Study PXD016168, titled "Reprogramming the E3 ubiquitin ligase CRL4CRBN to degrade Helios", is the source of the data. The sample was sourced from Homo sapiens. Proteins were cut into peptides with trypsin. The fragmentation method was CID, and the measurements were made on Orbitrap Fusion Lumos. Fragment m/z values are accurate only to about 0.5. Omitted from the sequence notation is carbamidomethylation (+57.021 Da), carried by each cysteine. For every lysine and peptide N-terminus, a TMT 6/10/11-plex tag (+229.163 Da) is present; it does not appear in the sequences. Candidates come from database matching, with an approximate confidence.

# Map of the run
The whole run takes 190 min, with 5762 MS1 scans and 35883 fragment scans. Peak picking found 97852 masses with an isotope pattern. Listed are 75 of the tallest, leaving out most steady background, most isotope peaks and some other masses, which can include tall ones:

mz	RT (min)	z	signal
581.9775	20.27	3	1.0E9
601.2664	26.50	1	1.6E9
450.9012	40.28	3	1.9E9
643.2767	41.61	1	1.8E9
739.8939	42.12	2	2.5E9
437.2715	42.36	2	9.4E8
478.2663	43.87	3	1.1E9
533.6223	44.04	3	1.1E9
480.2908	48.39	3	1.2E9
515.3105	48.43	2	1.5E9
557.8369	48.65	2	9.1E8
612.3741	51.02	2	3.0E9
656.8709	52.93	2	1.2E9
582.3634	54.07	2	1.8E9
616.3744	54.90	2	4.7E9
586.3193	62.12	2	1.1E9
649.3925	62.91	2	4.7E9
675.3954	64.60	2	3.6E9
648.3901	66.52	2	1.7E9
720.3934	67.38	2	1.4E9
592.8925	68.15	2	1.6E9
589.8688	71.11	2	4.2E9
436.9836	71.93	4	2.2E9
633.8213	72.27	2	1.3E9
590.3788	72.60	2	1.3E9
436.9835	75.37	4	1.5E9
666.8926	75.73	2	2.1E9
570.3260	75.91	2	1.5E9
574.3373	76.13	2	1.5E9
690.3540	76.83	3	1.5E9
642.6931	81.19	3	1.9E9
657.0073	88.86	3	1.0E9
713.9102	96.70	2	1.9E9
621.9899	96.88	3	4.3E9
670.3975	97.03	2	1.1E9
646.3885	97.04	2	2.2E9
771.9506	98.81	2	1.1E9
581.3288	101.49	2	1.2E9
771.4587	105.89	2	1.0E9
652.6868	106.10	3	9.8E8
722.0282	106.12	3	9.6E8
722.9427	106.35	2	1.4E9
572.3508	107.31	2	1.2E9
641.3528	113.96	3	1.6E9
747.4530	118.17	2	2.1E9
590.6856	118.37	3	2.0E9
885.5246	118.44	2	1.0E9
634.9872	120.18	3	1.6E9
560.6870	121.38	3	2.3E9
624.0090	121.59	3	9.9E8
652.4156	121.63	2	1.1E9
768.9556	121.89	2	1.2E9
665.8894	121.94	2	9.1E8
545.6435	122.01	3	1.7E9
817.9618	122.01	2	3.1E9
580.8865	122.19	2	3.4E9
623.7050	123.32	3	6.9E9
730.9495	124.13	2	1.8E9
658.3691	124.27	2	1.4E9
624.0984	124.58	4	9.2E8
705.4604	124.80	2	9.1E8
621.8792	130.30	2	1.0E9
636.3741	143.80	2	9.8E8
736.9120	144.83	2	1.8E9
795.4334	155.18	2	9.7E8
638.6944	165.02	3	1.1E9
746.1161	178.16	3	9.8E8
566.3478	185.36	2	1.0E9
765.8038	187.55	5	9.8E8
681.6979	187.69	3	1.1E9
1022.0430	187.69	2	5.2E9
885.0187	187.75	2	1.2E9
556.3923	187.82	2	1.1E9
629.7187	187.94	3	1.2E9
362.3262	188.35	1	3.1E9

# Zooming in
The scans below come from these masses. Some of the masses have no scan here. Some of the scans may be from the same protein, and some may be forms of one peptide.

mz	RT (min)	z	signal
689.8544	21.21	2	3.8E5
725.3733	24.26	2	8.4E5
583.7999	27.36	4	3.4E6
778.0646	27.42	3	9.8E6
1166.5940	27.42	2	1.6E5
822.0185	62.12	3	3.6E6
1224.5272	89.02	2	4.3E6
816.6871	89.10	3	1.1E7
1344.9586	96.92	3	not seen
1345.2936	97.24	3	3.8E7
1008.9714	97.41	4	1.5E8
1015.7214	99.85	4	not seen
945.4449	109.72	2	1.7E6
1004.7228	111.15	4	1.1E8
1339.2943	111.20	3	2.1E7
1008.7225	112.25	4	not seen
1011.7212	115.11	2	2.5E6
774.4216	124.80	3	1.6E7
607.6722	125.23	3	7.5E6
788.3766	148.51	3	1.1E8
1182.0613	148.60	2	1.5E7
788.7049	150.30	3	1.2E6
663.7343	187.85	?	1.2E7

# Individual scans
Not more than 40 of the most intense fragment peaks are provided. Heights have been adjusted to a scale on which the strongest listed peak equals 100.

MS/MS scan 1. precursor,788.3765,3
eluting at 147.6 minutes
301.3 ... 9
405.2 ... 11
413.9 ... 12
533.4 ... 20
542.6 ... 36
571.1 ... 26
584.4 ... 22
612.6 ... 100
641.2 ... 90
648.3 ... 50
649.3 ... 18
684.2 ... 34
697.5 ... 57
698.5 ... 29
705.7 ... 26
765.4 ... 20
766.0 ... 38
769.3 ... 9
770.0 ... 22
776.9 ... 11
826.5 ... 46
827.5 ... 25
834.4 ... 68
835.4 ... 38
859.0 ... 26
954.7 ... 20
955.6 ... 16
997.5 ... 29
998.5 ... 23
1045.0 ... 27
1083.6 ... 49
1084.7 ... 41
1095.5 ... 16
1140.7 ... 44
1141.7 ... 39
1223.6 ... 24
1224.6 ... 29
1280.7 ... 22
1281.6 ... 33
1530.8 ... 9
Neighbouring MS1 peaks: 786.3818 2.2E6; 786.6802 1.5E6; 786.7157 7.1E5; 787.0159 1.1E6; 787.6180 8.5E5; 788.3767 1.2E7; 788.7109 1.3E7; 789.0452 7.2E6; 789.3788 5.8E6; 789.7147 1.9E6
Best candidate: APWIEQEGPEYWDQETR - 0.99
Identified fragments: {"301.3": "b1", "405.2": "y3", "413.9": "b5^2", "533.4": "y4", "571.1": "b8^2", "584.4": "b3", "612.6": "y9^2", "641.2": "y10^2", "648.3": "y5", "649.3": "y5+i", "684.2": "b10^2", "697.5": "b4", "698.5": "b4+i", "705.7": "y11^2", "765.4": "b11^2", "769.3": "y12^2", "826.5": "b5", "827.5": "b5+i", "834.4": "y6", "835.4": "y6+i", "954.7": "b6", "997.5": "y7", "998.5": "y7+i", "1083.6": "b7", "1084.7": "b7+i", "1140.7": "b8", "1141.7": "b8+i", "1223.6": "y9", "1280.7": "y10"}

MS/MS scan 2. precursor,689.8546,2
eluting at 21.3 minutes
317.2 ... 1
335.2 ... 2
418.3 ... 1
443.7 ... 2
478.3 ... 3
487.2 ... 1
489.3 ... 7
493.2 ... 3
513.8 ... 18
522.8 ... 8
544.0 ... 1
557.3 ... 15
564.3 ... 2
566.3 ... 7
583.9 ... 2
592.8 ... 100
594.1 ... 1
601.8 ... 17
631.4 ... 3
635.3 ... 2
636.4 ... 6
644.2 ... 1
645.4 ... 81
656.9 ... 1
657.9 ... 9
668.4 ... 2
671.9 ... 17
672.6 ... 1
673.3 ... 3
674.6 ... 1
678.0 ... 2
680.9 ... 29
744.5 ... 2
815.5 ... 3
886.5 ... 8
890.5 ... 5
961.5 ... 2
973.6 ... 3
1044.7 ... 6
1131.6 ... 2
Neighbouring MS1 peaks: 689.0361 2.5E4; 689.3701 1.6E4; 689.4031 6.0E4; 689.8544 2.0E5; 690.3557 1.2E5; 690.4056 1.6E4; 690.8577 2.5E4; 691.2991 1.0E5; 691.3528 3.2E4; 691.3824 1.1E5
Best candidate: STAPSAAASASASA - 0.99
Identified fragments: {"335.2": "y4", "418.3": "b2", "489.3": "b3", "493.2": "y6", "645.4": "a5", "673.3": "b5", "680.9": "precursor-H2O^2", "744.5": "b6", "815.5": "b7", "886.5": "b8", "890.5": "y11", "973.6": "b9", "1044.7": "b10"}

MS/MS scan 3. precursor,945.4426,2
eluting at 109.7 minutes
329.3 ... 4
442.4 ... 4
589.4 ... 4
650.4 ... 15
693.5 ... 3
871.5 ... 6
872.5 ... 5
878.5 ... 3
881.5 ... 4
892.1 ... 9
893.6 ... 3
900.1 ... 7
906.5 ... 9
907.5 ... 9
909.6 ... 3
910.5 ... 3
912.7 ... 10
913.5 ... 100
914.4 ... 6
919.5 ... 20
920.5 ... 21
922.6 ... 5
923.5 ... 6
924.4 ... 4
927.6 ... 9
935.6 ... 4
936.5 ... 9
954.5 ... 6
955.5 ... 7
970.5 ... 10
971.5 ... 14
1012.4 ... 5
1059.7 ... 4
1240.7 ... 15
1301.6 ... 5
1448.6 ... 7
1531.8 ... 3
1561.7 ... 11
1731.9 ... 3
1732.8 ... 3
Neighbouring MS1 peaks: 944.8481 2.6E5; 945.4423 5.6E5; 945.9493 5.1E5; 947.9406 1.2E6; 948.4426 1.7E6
Best candidate: VLFCESCDTLTCR - 0.85
Identified fragments: {"329.3": "b1", "442.4": "b2", "589.4": "b3", "650.4": "y5", "878.5": "b5", "936.5": "precursor-H2O^2", "1012.4": "y8", "1240.7": "b8", "1301.6": "y10", "1448.6": "y11", "1561.7": "y12"}

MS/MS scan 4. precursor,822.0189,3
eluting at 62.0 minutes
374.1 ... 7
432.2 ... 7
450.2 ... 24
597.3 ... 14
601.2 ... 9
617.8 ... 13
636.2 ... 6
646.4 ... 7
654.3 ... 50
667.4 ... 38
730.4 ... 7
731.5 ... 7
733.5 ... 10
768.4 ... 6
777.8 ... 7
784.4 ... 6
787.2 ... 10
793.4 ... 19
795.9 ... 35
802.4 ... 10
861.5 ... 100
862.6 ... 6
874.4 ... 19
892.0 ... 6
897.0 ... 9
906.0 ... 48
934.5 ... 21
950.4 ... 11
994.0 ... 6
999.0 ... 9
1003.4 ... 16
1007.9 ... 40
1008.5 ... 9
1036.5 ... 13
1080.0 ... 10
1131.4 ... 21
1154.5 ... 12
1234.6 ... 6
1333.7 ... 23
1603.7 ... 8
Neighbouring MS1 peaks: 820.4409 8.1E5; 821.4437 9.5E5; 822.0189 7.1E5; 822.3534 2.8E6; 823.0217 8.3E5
Best candidate: QGSGSSQPM(+15.99)EVQEGYGFGSGDD - 0.90
Identified fragments: {"432.2": "y5-H2O", "450.2": "y5", "597.3": "y6", "617.8": "b10^2", "636.2": "y7-H2O", "646.4": "b5", "654.3": "y7", "667.4": "b11^2", "731.5": "b12^2", "733.5": "b6", "787.2": "b13-H2O^2", "795.9": "b13^2", "861.5": "b7", "862.6": "b7+i", "874.4": "y9", "897.0": "b15-H2O^2", "906.0": "b15^2", "934.5": "b16^2", "999.0": "b17-H2O^2", "1003.4": "y10", "1007.9": "b17^2", "1036.5": "b18^2", "1080.0": "b19^2", "1131.4": "y11", "1234.6": "b10", "1333.7": "b11", "1603.7": "y15"}

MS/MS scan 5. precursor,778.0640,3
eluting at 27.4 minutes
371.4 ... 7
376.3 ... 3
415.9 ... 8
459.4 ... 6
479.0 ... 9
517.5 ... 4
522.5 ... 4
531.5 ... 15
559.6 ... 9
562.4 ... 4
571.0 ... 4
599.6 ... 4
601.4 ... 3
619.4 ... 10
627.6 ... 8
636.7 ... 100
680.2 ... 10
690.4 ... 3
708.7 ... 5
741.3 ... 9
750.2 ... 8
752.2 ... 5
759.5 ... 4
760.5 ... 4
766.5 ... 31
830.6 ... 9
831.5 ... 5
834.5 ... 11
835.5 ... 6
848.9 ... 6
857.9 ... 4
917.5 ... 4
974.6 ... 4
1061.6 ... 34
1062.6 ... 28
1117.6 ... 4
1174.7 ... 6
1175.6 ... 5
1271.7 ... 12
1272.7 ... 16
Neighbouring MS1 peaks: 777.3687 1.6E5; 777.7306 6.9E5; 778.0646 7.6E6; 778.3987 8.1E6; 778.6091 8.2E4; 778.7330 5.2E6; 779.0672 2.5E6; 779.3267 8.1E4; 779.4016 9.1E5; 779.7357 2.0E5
Best candidate: SAAAASAASGSPGPGEGSAGGEK - 0.99
Identified fragments: {"376.3": "y1", "415.9": "b8^2", "459.4": "b3", "522.5": "b11-H2O^2", "531.5": "b11^2", "559.6": "y10^2", "562.4": "y3", "571.0": "b12-H2O^2", "619.4": "y4", "636.7": "y12^2", "680.2": "y13^2", "690.4": "y5", "752.2": "y15^2", "760.5": "y6-NH3", "830.6": "b8", "831.5": "b8+i", "834.5": "y7", "835.5": "y7+i", "917.5": "b9", "974.6": "b10", "1061.6": "b11", "1062.6": "b11+i", "1117.6": "y10", "1174.7": "y11", "1175.6": "y11+i", "1271.7": "y12"}

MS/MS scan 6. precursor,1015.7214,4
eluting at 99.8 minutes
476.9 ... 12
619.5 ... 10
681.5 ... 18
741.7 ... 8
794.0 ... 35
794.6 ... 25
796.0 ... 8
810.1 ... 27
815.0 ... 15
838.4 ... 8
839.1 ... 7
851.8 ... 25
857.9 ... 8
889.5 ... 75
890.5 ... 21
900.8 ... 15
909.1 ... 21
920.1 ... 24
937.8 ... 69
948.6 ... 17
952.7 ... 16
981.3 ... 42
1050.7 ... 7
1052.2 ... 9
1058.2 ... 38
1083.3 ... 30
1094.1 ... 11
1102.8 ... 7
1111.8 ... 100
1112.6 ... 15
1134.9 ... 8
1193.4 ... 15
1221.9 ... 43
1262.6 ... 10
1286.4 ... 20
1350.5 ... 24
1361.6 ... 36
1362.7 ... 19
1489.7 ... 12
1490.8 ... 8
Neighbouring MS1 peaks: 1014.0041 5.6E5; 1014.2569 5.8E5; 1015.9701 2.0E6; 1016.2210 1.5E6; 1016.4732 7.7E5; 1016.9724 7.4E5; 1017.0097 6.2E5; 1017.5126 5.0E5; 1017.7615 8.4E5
Best candidate: QGSGS(+27.99)SQPM(+15.99)EVQEGYGFGSGDDPYSSAEPHVSGVK - 0.10 / QGS(+27.99)GSSQPM(+15.99)EVQEGYGFGSGDDPYSSAEPHVSGVK - 0.10 / QGSGSS(+27.99)QPM(+15.99)EVQEGYGFGSGDDPYSSAEPHVSGVK - 0.10
Identified fragments for the first candidate: {"476.9": "y7^2", "619.5": "y4", "681.5": "b11^2", "741.7": "y20^3", "794.0": "y13^2", "796.0": "y21^3", "810.1": "b13^2", "815.0": "y22^3", "851.8": "y14^2 or y23-H2O^3", "857.9": "y23^3", "889.5": "b7", "890.5": "b7+i", "900.8": "y24^3", "909.1": "y15^2", "920.1": "b15^2", "937.8": "y16^2", "948.6": "b16^2", "952.7": "y7", "981.3": "y17^2", "1050.7": "b18^2", "1058.2": "y28^3", "1083.3": "y19^2", "1094.1": "b19^2", "1102.8": "y20-H2O^2", "1111.8": "y20^2", "1193.4": "y21^2", "1221.9": "y22^2", "1262.6": "b10", "1286.4": "y23^2 or b23^2", "1350.5": "y24^2", "1361.6": "b11", "1362.7": "b11+i", "1489.7": "b12 or y12"}

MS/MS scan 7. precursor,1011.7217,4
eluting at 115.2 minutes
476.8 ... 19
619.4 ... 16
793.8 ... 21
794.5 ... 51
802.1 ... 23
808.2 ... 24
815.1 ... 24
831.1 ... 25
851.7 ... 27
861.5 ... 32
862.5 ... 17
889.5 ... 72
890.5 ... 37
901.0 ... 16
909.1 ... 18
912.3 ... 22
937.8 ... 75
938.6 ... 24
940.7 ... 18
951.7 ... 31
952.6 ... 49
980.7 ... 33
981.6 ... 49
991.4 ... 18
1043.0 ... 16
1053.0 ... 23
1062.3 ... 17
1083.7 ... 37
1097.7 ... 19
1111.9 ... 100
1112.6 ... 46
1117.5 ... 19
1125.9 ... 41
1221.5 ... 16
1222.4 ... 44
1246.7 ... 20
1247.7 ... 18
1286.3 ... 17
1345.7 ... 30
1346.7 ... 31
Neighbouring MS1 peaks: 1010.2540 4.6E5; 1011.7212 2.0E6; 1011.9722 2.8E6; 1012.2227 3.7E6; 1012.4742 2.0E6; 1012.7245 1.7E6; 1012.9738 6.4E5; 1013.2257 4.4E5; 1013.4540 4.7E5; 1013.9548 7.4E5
Best candidate: QGS(+27.99)GSSQPMEVQEGYGFGSGDDPYSSAEPHVSGVK - 0.10 / QGSGS(+27.99)SQPMEVQEGYGFGSGDDPYSSAEPHVSGVK - 0.10 / QGSGSS(+27.99)QPMEVQEGYGFGSGDDPYSSAEPHVSGVK - 0.10
Identified fragments for the first candidate: {"476.8": "y7^2", "619.4": "y4", "802.1": "b13^2", "815.1": "y22^3", "851.7": "y14^2", "889.5": "b7", "890.5": "b7+i", "909.1": "y15^2", "937.8": "y16^2", "940.7": "b16^2", "952.6": "y7", "980.7": "y17^2", "1111.9": "y20^2", "1117.5": "b9", "1246.7": "b10", "1247.7": "b10+i", "1286.3": "y23^2", "1345.7": "b11", "1346.7": "b11+i"}

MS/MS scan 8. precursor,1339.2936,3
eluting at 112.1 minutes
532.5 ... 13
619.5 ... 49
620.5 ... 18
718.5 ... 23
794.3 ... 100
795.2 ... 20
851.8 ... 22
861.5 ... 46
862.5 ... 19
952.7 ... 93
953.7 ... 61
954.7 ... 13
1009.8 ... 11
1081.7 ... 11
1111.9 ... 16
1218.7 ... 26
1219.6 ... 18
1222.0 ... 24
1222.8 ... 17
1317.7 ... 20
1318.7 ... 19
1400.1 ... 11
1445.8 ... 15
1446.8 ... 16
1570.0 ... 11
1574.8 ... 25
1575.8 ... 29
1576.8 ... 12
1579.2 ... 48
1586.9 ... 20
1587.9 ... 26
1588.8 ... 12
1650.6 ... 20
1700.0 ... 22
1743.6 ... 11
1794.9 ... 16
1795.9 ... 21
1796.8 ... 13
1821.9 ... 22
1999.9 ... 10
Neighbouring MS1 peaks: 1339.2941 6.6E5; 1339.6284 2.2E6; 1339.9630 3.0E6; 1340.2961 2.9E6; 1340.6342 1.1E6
Best candidate: QGSGSSQPMEVQEGYGFGSGDDPYSSAEPHVSGVK - 0.90
Identified fragments: {"532.5": "y3", "619.5": "y4", "620.5": "y4+i", "718.5": "y5", "794.3": "y13^2", "851.8": "y14^2 or y23-H2O^3", "861.5": "b7", "862.5": "b7+i", "952.7": "y7", "953.7": "y7+i", "1009.8": "y18^2", "1081.7": "y8", "1111.9": "y20^2", "1218.7": "b10", "1219.6": "b10+i", "1222.0": "y22^2", "1222.8": "y10-NH3", "1317.7": "b11", "1318.7": "b11+i", "1400.1": "y25^2", "1445.8": "b12", "1446.8": "b12+i", "1574.8": "b13", "1575.8": "b13+i", "1586.9": "y13", "1794.9": "b15", "1795.9": "b15+i"}

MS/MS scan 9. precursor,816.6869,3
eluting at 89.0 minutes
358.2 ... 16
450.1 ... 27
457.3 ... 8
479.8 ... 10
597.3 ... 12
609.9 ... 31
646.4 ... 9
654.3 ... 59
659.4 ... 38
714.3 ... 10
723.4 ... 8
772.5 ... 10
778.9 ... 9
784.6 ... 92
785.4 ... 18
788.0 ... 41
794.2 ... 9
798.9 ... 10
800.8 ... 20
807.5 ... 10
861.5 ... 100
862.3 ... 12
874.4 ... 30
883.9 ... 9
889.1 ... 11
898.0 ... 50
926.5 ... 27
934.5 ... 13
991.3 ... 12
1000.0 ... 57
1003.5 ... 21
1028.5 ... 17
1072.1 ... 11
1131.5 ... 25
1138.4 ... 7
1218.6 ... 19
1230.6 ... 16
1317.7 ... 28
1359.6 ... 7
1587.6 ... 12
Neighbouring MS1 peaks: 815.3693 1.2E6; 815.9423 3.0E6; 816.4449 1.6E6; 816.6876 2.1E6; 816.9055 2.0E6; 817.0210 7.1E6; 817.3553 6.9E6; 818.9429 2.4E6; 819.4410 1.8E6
Relative to scan 4, this peptide measures about 16.00 Da lighter. Shared peaks include scan 4's b5, b7, y5, y6, y7, y9, y10 and y11. Moved by the same mass, divided by the ion's charge: scan 4's b10 to 1218.6, b10^2 to 609.9, b11 to 1317.7, b11^2 to 659.4, b12^2 to 723.4.
Best candidate: QGSGSSQPMEVQEGYGFGSGDD - 0.99
Identified fragments: {"358.2": "b1", "450.1": "y5", "479.8": "b8^2", "597.3": "y6", "609.9": "b10^2", "646.4": "b5", "654.3": "y7", "659.4": "b11^2", "714.3": "b12-H2O^2", "723.4": "b12^2", "778.9": "b13-H2O^2", "788.0": "b13^2", "807.5": "b14-H2O^2", "861.5": "b7", "862.3": "b7+i", "874.4": "y9", "889.1": "b15-H2O^2", "898.0": "b15^2", "926.5": "b16^2", "991.3": "b17-H2O^2", "1000.0": "b17^2", "1003.5": "y10", "1028.5": "b18^2", "1072.1": "b19^2", "1131.5": "y11", "1218.6": "b10", "1230.6": "y12", "1317.7": "b11", "1359.6": "y13", "1587.6": "y15"}

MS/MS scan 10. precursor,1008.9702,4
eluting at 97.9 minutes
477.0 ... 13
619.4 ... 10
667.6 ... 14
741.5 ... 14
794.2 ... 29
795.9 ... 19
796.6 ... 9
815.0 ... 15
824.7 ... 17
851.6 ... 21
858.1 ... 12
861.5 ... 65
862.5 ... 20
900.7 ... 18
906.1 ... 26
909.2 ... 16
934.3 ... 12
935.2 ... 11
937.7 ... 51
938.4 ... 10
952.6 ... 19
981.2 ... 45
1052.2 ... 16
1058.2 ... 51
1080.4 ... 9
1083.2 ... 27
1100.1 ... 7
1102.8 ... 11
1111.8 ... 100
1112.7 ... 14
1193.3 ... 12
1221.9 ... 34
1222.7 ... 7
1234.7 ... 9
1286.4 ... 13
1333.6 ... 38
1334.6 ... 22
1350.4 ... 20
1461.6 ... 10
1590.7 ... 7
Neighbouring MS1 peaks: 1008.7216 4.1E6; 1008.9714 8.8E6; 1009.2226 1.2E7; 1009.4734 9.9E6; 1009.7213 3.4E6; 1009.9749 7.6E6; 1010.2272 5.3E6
Best candidate: QGSGSSQPM(+15.99)EVQEGYGFGSGDDPYSSAEPHVSGVK selected as M+1 - 0.85
Identified fragments: {"477.0": "y7^2", "619.4": "y4", "667.6": "b11^2 or y18-H2O^3", "741.5": "y20^3", "794.2": "y13^2", "795.9": "y21^3 or b13^2", "815.0": "y22^3", "851.6": "y14^2", "858.1": "y23^3", "861.5": "b7", "862.5": "b7+i", "900.7": "y24^3", "906.1": "b15^2", "909.2": "y15^2", "937.7": "y16^2", "952.6": "y7", "981.2": "y17^2", "1058.2": "y28^3", "1080.4": "b19^2", "1083.2": "y19^2", "1102.8": "y20-H2O^2", "1111.8": "y20^2", "1193.3": "y21^2", "1221.9": "y22^2", "1234.7": "b10", "1286.4": "y23^2", "1333.6": "b11", "1334.6": "b11+i", "1350.4": "y24^2", "1461.6": "b12", "1590.7": "b13"}

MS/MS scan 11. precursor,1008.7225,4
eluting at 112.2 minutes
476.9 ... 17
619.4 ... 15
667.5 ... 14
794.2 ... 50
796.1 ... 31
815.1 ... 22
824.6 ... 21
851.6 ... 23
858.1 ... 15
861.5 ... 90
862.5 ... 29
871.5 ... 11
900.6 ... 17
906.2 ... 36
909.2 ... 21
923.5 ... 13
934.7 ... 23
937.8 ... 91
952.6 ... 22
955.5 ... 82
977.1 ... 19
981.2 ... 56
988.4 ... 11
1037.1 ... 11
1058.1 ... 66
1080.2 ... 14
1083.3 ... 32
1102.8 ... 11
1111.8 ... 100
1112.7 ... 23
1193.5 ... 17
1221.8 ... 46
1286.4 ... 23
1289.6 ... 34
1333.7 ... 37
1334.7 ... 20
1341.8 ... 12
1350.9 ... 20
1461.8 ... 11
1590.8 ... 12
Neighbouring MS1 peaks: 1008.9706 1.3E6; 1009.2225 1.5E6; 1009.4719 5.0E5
Relative to scan 8, the neutral mass is about 16.00 Da heavier. Shared peaks include scan 8's b7, y4, y7, y13^2, y20^2 and y22^2. Shifted by that mass: scan 8's b11 to 1333.7, b12 to 1461.8, b13 to 1590.8.
Best candidate: QGSGSSQPM(+15.99)EVQEGYGFGSGDDPYSSAEPHVSGVK - 0.90
Identified fragments: {"476.9": "y7^2", "619.4": "y4", "667.5": "b11^2 or y18-H2O^3", "794.2": "y13^2", "796.1": "y21^3 or b13^2", "815.1": "y22^3", "824.6": "b14^2", "851.6": "y14^2", "858.1": "y23^3", "861.5": "b7", "862.5": "b7+i", "900.6": "y24^3", "906.2": "b15^2", "909.2": "y15^2", "934.7": "y7-H2O or b16^2", "937.8": "y16^2", "952.6": "y7", "981.2": "y17^2", "1058.1": "y28^3", "1080.2": "b19^2", "1083.3": "y19^2", "1102.8": "y20-H2O^2", "1111.8": "y20^2", "1193.5": "y21^2", "1221.8": "y22^2", "1286.4": "y23^2", "1333.7": "b11", "1334.7": "b11+i", "1461.8": "b12", "1590.8": "b13"}

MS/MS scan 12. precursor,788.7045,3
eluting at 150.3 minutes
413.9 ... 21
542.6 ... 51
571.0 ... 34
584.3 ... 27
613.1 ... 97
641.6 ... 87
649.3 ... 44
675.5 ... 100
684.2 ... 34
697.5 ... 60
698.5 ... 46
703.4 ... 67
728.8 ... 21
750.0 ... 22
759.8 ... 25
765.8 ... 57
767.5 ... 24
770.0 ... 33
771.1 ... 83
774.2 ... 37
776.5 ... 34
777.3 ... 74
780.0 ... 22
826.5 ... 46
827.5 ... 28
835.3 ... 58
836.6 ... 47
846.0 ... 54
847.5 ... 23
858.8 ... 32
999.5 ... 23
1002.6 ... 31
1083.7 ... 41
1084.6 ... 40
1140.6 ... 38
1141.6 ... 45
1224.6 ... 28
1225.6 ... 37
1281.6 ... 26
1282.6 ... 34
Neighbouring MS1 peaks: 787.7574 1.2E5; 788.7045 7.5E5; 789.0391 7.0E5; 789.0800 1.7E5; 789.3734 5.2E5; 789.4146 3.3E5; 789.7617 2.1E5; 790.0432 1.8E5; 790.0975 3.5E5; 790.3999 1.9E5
Compared with scan 1, the neutral mass is about 0.98 Da heavier. Recurring here: scan 1's b5^2, b7, b8, b8^2, b10^2, b11^2, y9^2 and y10^2.
Best candidate: APWIEQEGPEYWDQ(+0.98)ETR - 0.85
Identified fragments: {"413.9": "b5^2", "571.0": "b8^2", "584.3": "b3", "613.1": "y9^2", "641.6": "y10^2", "649.3": "y5", "684.2": "b10^2", "697.5": "b4", "765.8": "b11^2", "770.0": "y12^2", "826.5": "b5", "827.5": "b5+i", "835.3": "y6", "858.8": "b12^2", "1083.7": "b7", "1140.6": "b8", "1224.6": "y9", "1281.6": "y10"}

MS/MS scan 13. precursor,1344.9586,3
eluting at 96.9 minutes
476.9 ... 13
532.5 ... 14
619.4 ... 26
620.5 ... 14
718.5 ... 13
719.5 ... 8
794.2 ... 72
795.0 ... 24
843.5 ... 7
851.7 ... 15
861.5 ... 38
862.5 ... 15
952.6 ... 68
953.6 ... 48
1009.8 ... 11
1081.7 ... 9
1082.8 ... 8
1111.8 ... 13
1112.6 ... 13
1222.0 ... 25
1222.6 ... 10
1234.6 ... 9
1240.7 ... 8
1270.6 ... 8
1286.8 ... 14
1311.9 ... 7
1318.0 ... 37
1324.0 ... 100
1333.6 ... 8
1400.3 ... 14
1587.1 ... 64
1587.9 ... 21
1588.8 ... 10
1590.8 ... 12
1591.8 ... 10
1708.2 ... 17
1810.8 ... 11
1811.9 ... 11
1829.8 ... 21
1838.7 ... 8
Best candidate: QGSGSSQPM(+15.99)EVQEGYGFGSGDDPYSSAEPHVSGVK selected as M+1 - 0.80
Identified fragments: {"476.9": "y7^2", "532.5": "y3", "619.4": "y4", "620.5": "y4+i", "718.5": "y5", "719.5": "y5+i", "794.2": "y13^2", "843.5": "b7-H2O", "851.7": "y14^2", "861.5": "b7", "862.5": "b7+i", "952.6": "y7", "953.6": "y7+i", "1009.8": "y18^2", "1081.7": "y8", "1082.8": "y8+i", "1111.8": "y20^2", "1222.0": "y22^2", "1234.6": "b10", "1333.6": "b11", "1587.1": "y13", "1587.9": "y13+i", "1590.8": "b13", "1591.8": "b13+i", "1810.8": "b15", "1811.9": "b15+i"}

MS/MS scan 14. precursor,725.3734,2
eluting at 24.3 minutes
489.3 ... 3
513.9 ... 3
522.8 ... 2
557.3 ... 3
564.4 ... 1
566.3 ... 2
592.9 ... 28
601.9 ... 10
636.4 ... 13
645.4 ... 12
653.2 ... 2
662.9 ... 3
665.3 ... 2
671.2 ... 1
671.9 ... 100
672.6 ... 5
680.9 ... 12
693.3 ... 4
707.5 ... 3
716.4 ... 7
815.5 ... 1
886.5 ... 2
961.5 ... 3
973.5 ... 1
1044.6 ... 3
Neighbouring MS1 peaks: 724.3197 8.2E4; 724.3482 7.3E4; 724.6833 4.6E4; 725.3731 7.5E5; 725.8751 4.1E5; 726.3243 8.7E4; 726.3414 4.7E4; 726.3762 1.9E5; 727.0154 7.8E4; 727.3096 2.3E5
Relative to scan 2, the neutral mass is about 71.04 Da heavier. Shared peaks include that scan's b3, b7, b8, b9 and b10. Moved by the same mass: that scan's y11 to 961.5 (y12 here).
Best candidate: STAPSAAASASASAA - 0.90
Identified fragments: {"489.3": "b3", "645.4": "a5", "815.5": "b7", "886.5": "b8", "961.5": "y12", "973.5": "b9", "1044.6": "b10"}

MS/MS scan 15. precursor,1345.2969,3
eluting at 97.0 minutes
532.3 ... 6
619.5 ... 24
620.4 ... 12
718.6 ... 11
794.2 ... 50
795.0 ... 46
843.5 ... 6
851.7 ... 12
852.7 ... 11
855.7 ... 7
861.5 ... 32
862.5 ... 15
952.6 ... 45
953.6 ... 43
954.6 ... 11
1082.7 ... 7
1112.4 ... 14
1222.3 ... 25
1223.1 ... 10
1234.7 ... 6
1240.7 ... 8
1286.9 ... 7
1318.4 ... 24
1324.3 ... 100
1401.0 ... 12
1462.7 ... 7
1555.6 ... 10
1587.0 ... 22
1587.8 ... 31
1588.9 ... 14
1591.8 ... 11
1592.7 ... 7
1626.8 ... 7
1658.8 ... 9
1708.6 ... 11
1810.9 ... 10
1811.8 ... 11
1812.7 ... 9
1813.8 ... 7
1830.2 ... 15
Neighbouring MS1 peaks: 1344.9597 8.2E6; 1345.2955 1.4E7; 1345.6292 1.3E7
Best candidate: QGSGSSQPM(+15.99)EVQEGYGFGSGDDPYSSAEPHVSGVK selected as M+2 - 0.90
Identified fragments: {"532.3": "y3", "619.5": "y4", "620.4": "y4+i", "718.6": "y5", "794.2": "y13^2", "843.5": "b7-H2O", "851.7": "y14^2", "855.7": "y6", "861.5": "b7", "862.5": "b7+i", "952.6": "y7", "1234.7": "b10", "1587.0": "y13", "1810.9": "b15", "1811.8": "b15+i"}

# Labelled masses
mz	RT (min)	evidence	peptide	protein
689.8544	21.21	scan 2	STAPSAAASASASA	TRIM28
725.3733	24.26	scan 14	STAPSAAASASASAA	TRIM28
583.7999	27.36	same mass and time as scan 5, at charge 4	SAAAASAASGSPGPGEGSAGGEK	TRIM28
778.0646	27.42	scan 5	SAAAASAASGSPGPGEGSAGGEK	TRIM28
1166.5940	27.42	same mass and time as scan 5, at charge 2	SAAAASAASGSPGPGEGSAGGEK	TRIM28
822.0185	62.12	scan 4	QGSGSSQPM(+15.99)EVQEGYGFGSGDD	TRIM28
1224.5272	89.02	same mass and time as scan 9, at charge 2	QGSGSSQPMEVQEGYGFGSGDD	TRIM28
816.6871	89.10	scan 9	QGSGSSQPMEVQEGYGFGSGDD	TRIM28
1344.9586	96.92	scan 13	QGSGSSQPM(+15.99)EVQEGYGFGSGDDPYSSAEPHVSGVK selected as M+1 (uncertain)	TRIM28, if the peptide is right
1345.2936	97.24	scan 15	QGSGSSQPM(+15.99)EVQEGYGFGSGDDPYSSAEPHVSGVK selected as M+2	TRIM28
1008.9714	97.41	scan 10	QGSGSSQPM(+15.99)EVQEGYGFGSGDDPYSSAEPHVSGVK selected as M+1	TRIM28
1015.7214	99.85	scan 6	QGSGS(+27.99)SQPM(+15.99)EVQEGYGFGSGDDPYSSAEPHVSGVK (only a guess)	TRIM28, if the peptide is right
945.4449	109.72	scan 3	VLFCESCDTLTCR	TRIM28
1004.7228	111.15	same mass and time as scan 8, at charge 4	QGSGSSQPMEVQEGYGFGSGDDPYSSAEPHVSGVK	TRIM28
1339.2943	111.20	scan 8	QGSGSSQPMEVQEGYGFGSGDDPYSSAEPHVSGVK	TRIM28
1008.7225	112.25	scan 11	QGSGSSQPM(+15.99)EVQEGYGFGSGDDPYSSAEPHVSGVK	TRIM28
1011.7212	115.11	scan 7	QGS(+27.99)GSSQPMEVQEGYGFGSGDDPYSSAEPHVSGVK (only a guess)	TRIM28, if the peptide is right
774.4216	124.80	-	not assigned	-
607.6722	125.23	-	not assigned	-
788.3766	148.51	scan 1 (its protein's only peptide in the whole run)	APWIEQEGPEYWDQETR	HLA-A (rests on one peptide)
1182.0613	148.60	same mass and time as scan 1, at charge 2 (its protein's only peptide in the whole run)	APWIEQEGPEYWDQETR	HLA-A (rests on one peptide)
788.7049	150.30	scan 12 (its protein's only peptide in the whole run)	APWIEQEGPEYWDQ(+0.98)ETR	HLA-A (rests on one peptide)
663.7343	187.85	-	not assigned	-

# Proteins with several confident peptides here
- Scans 2, 3, 4, 5, 8, 9, 10, 11, 14 and 15: 6 peptides of Transcription intermediary factor 1-beta (TRIM28, Q13263). These scans cover residues 9-31, 33-47, 218-230 and 435-469 of its 835 residues. Scans 6, 7 and 13 may belong here too.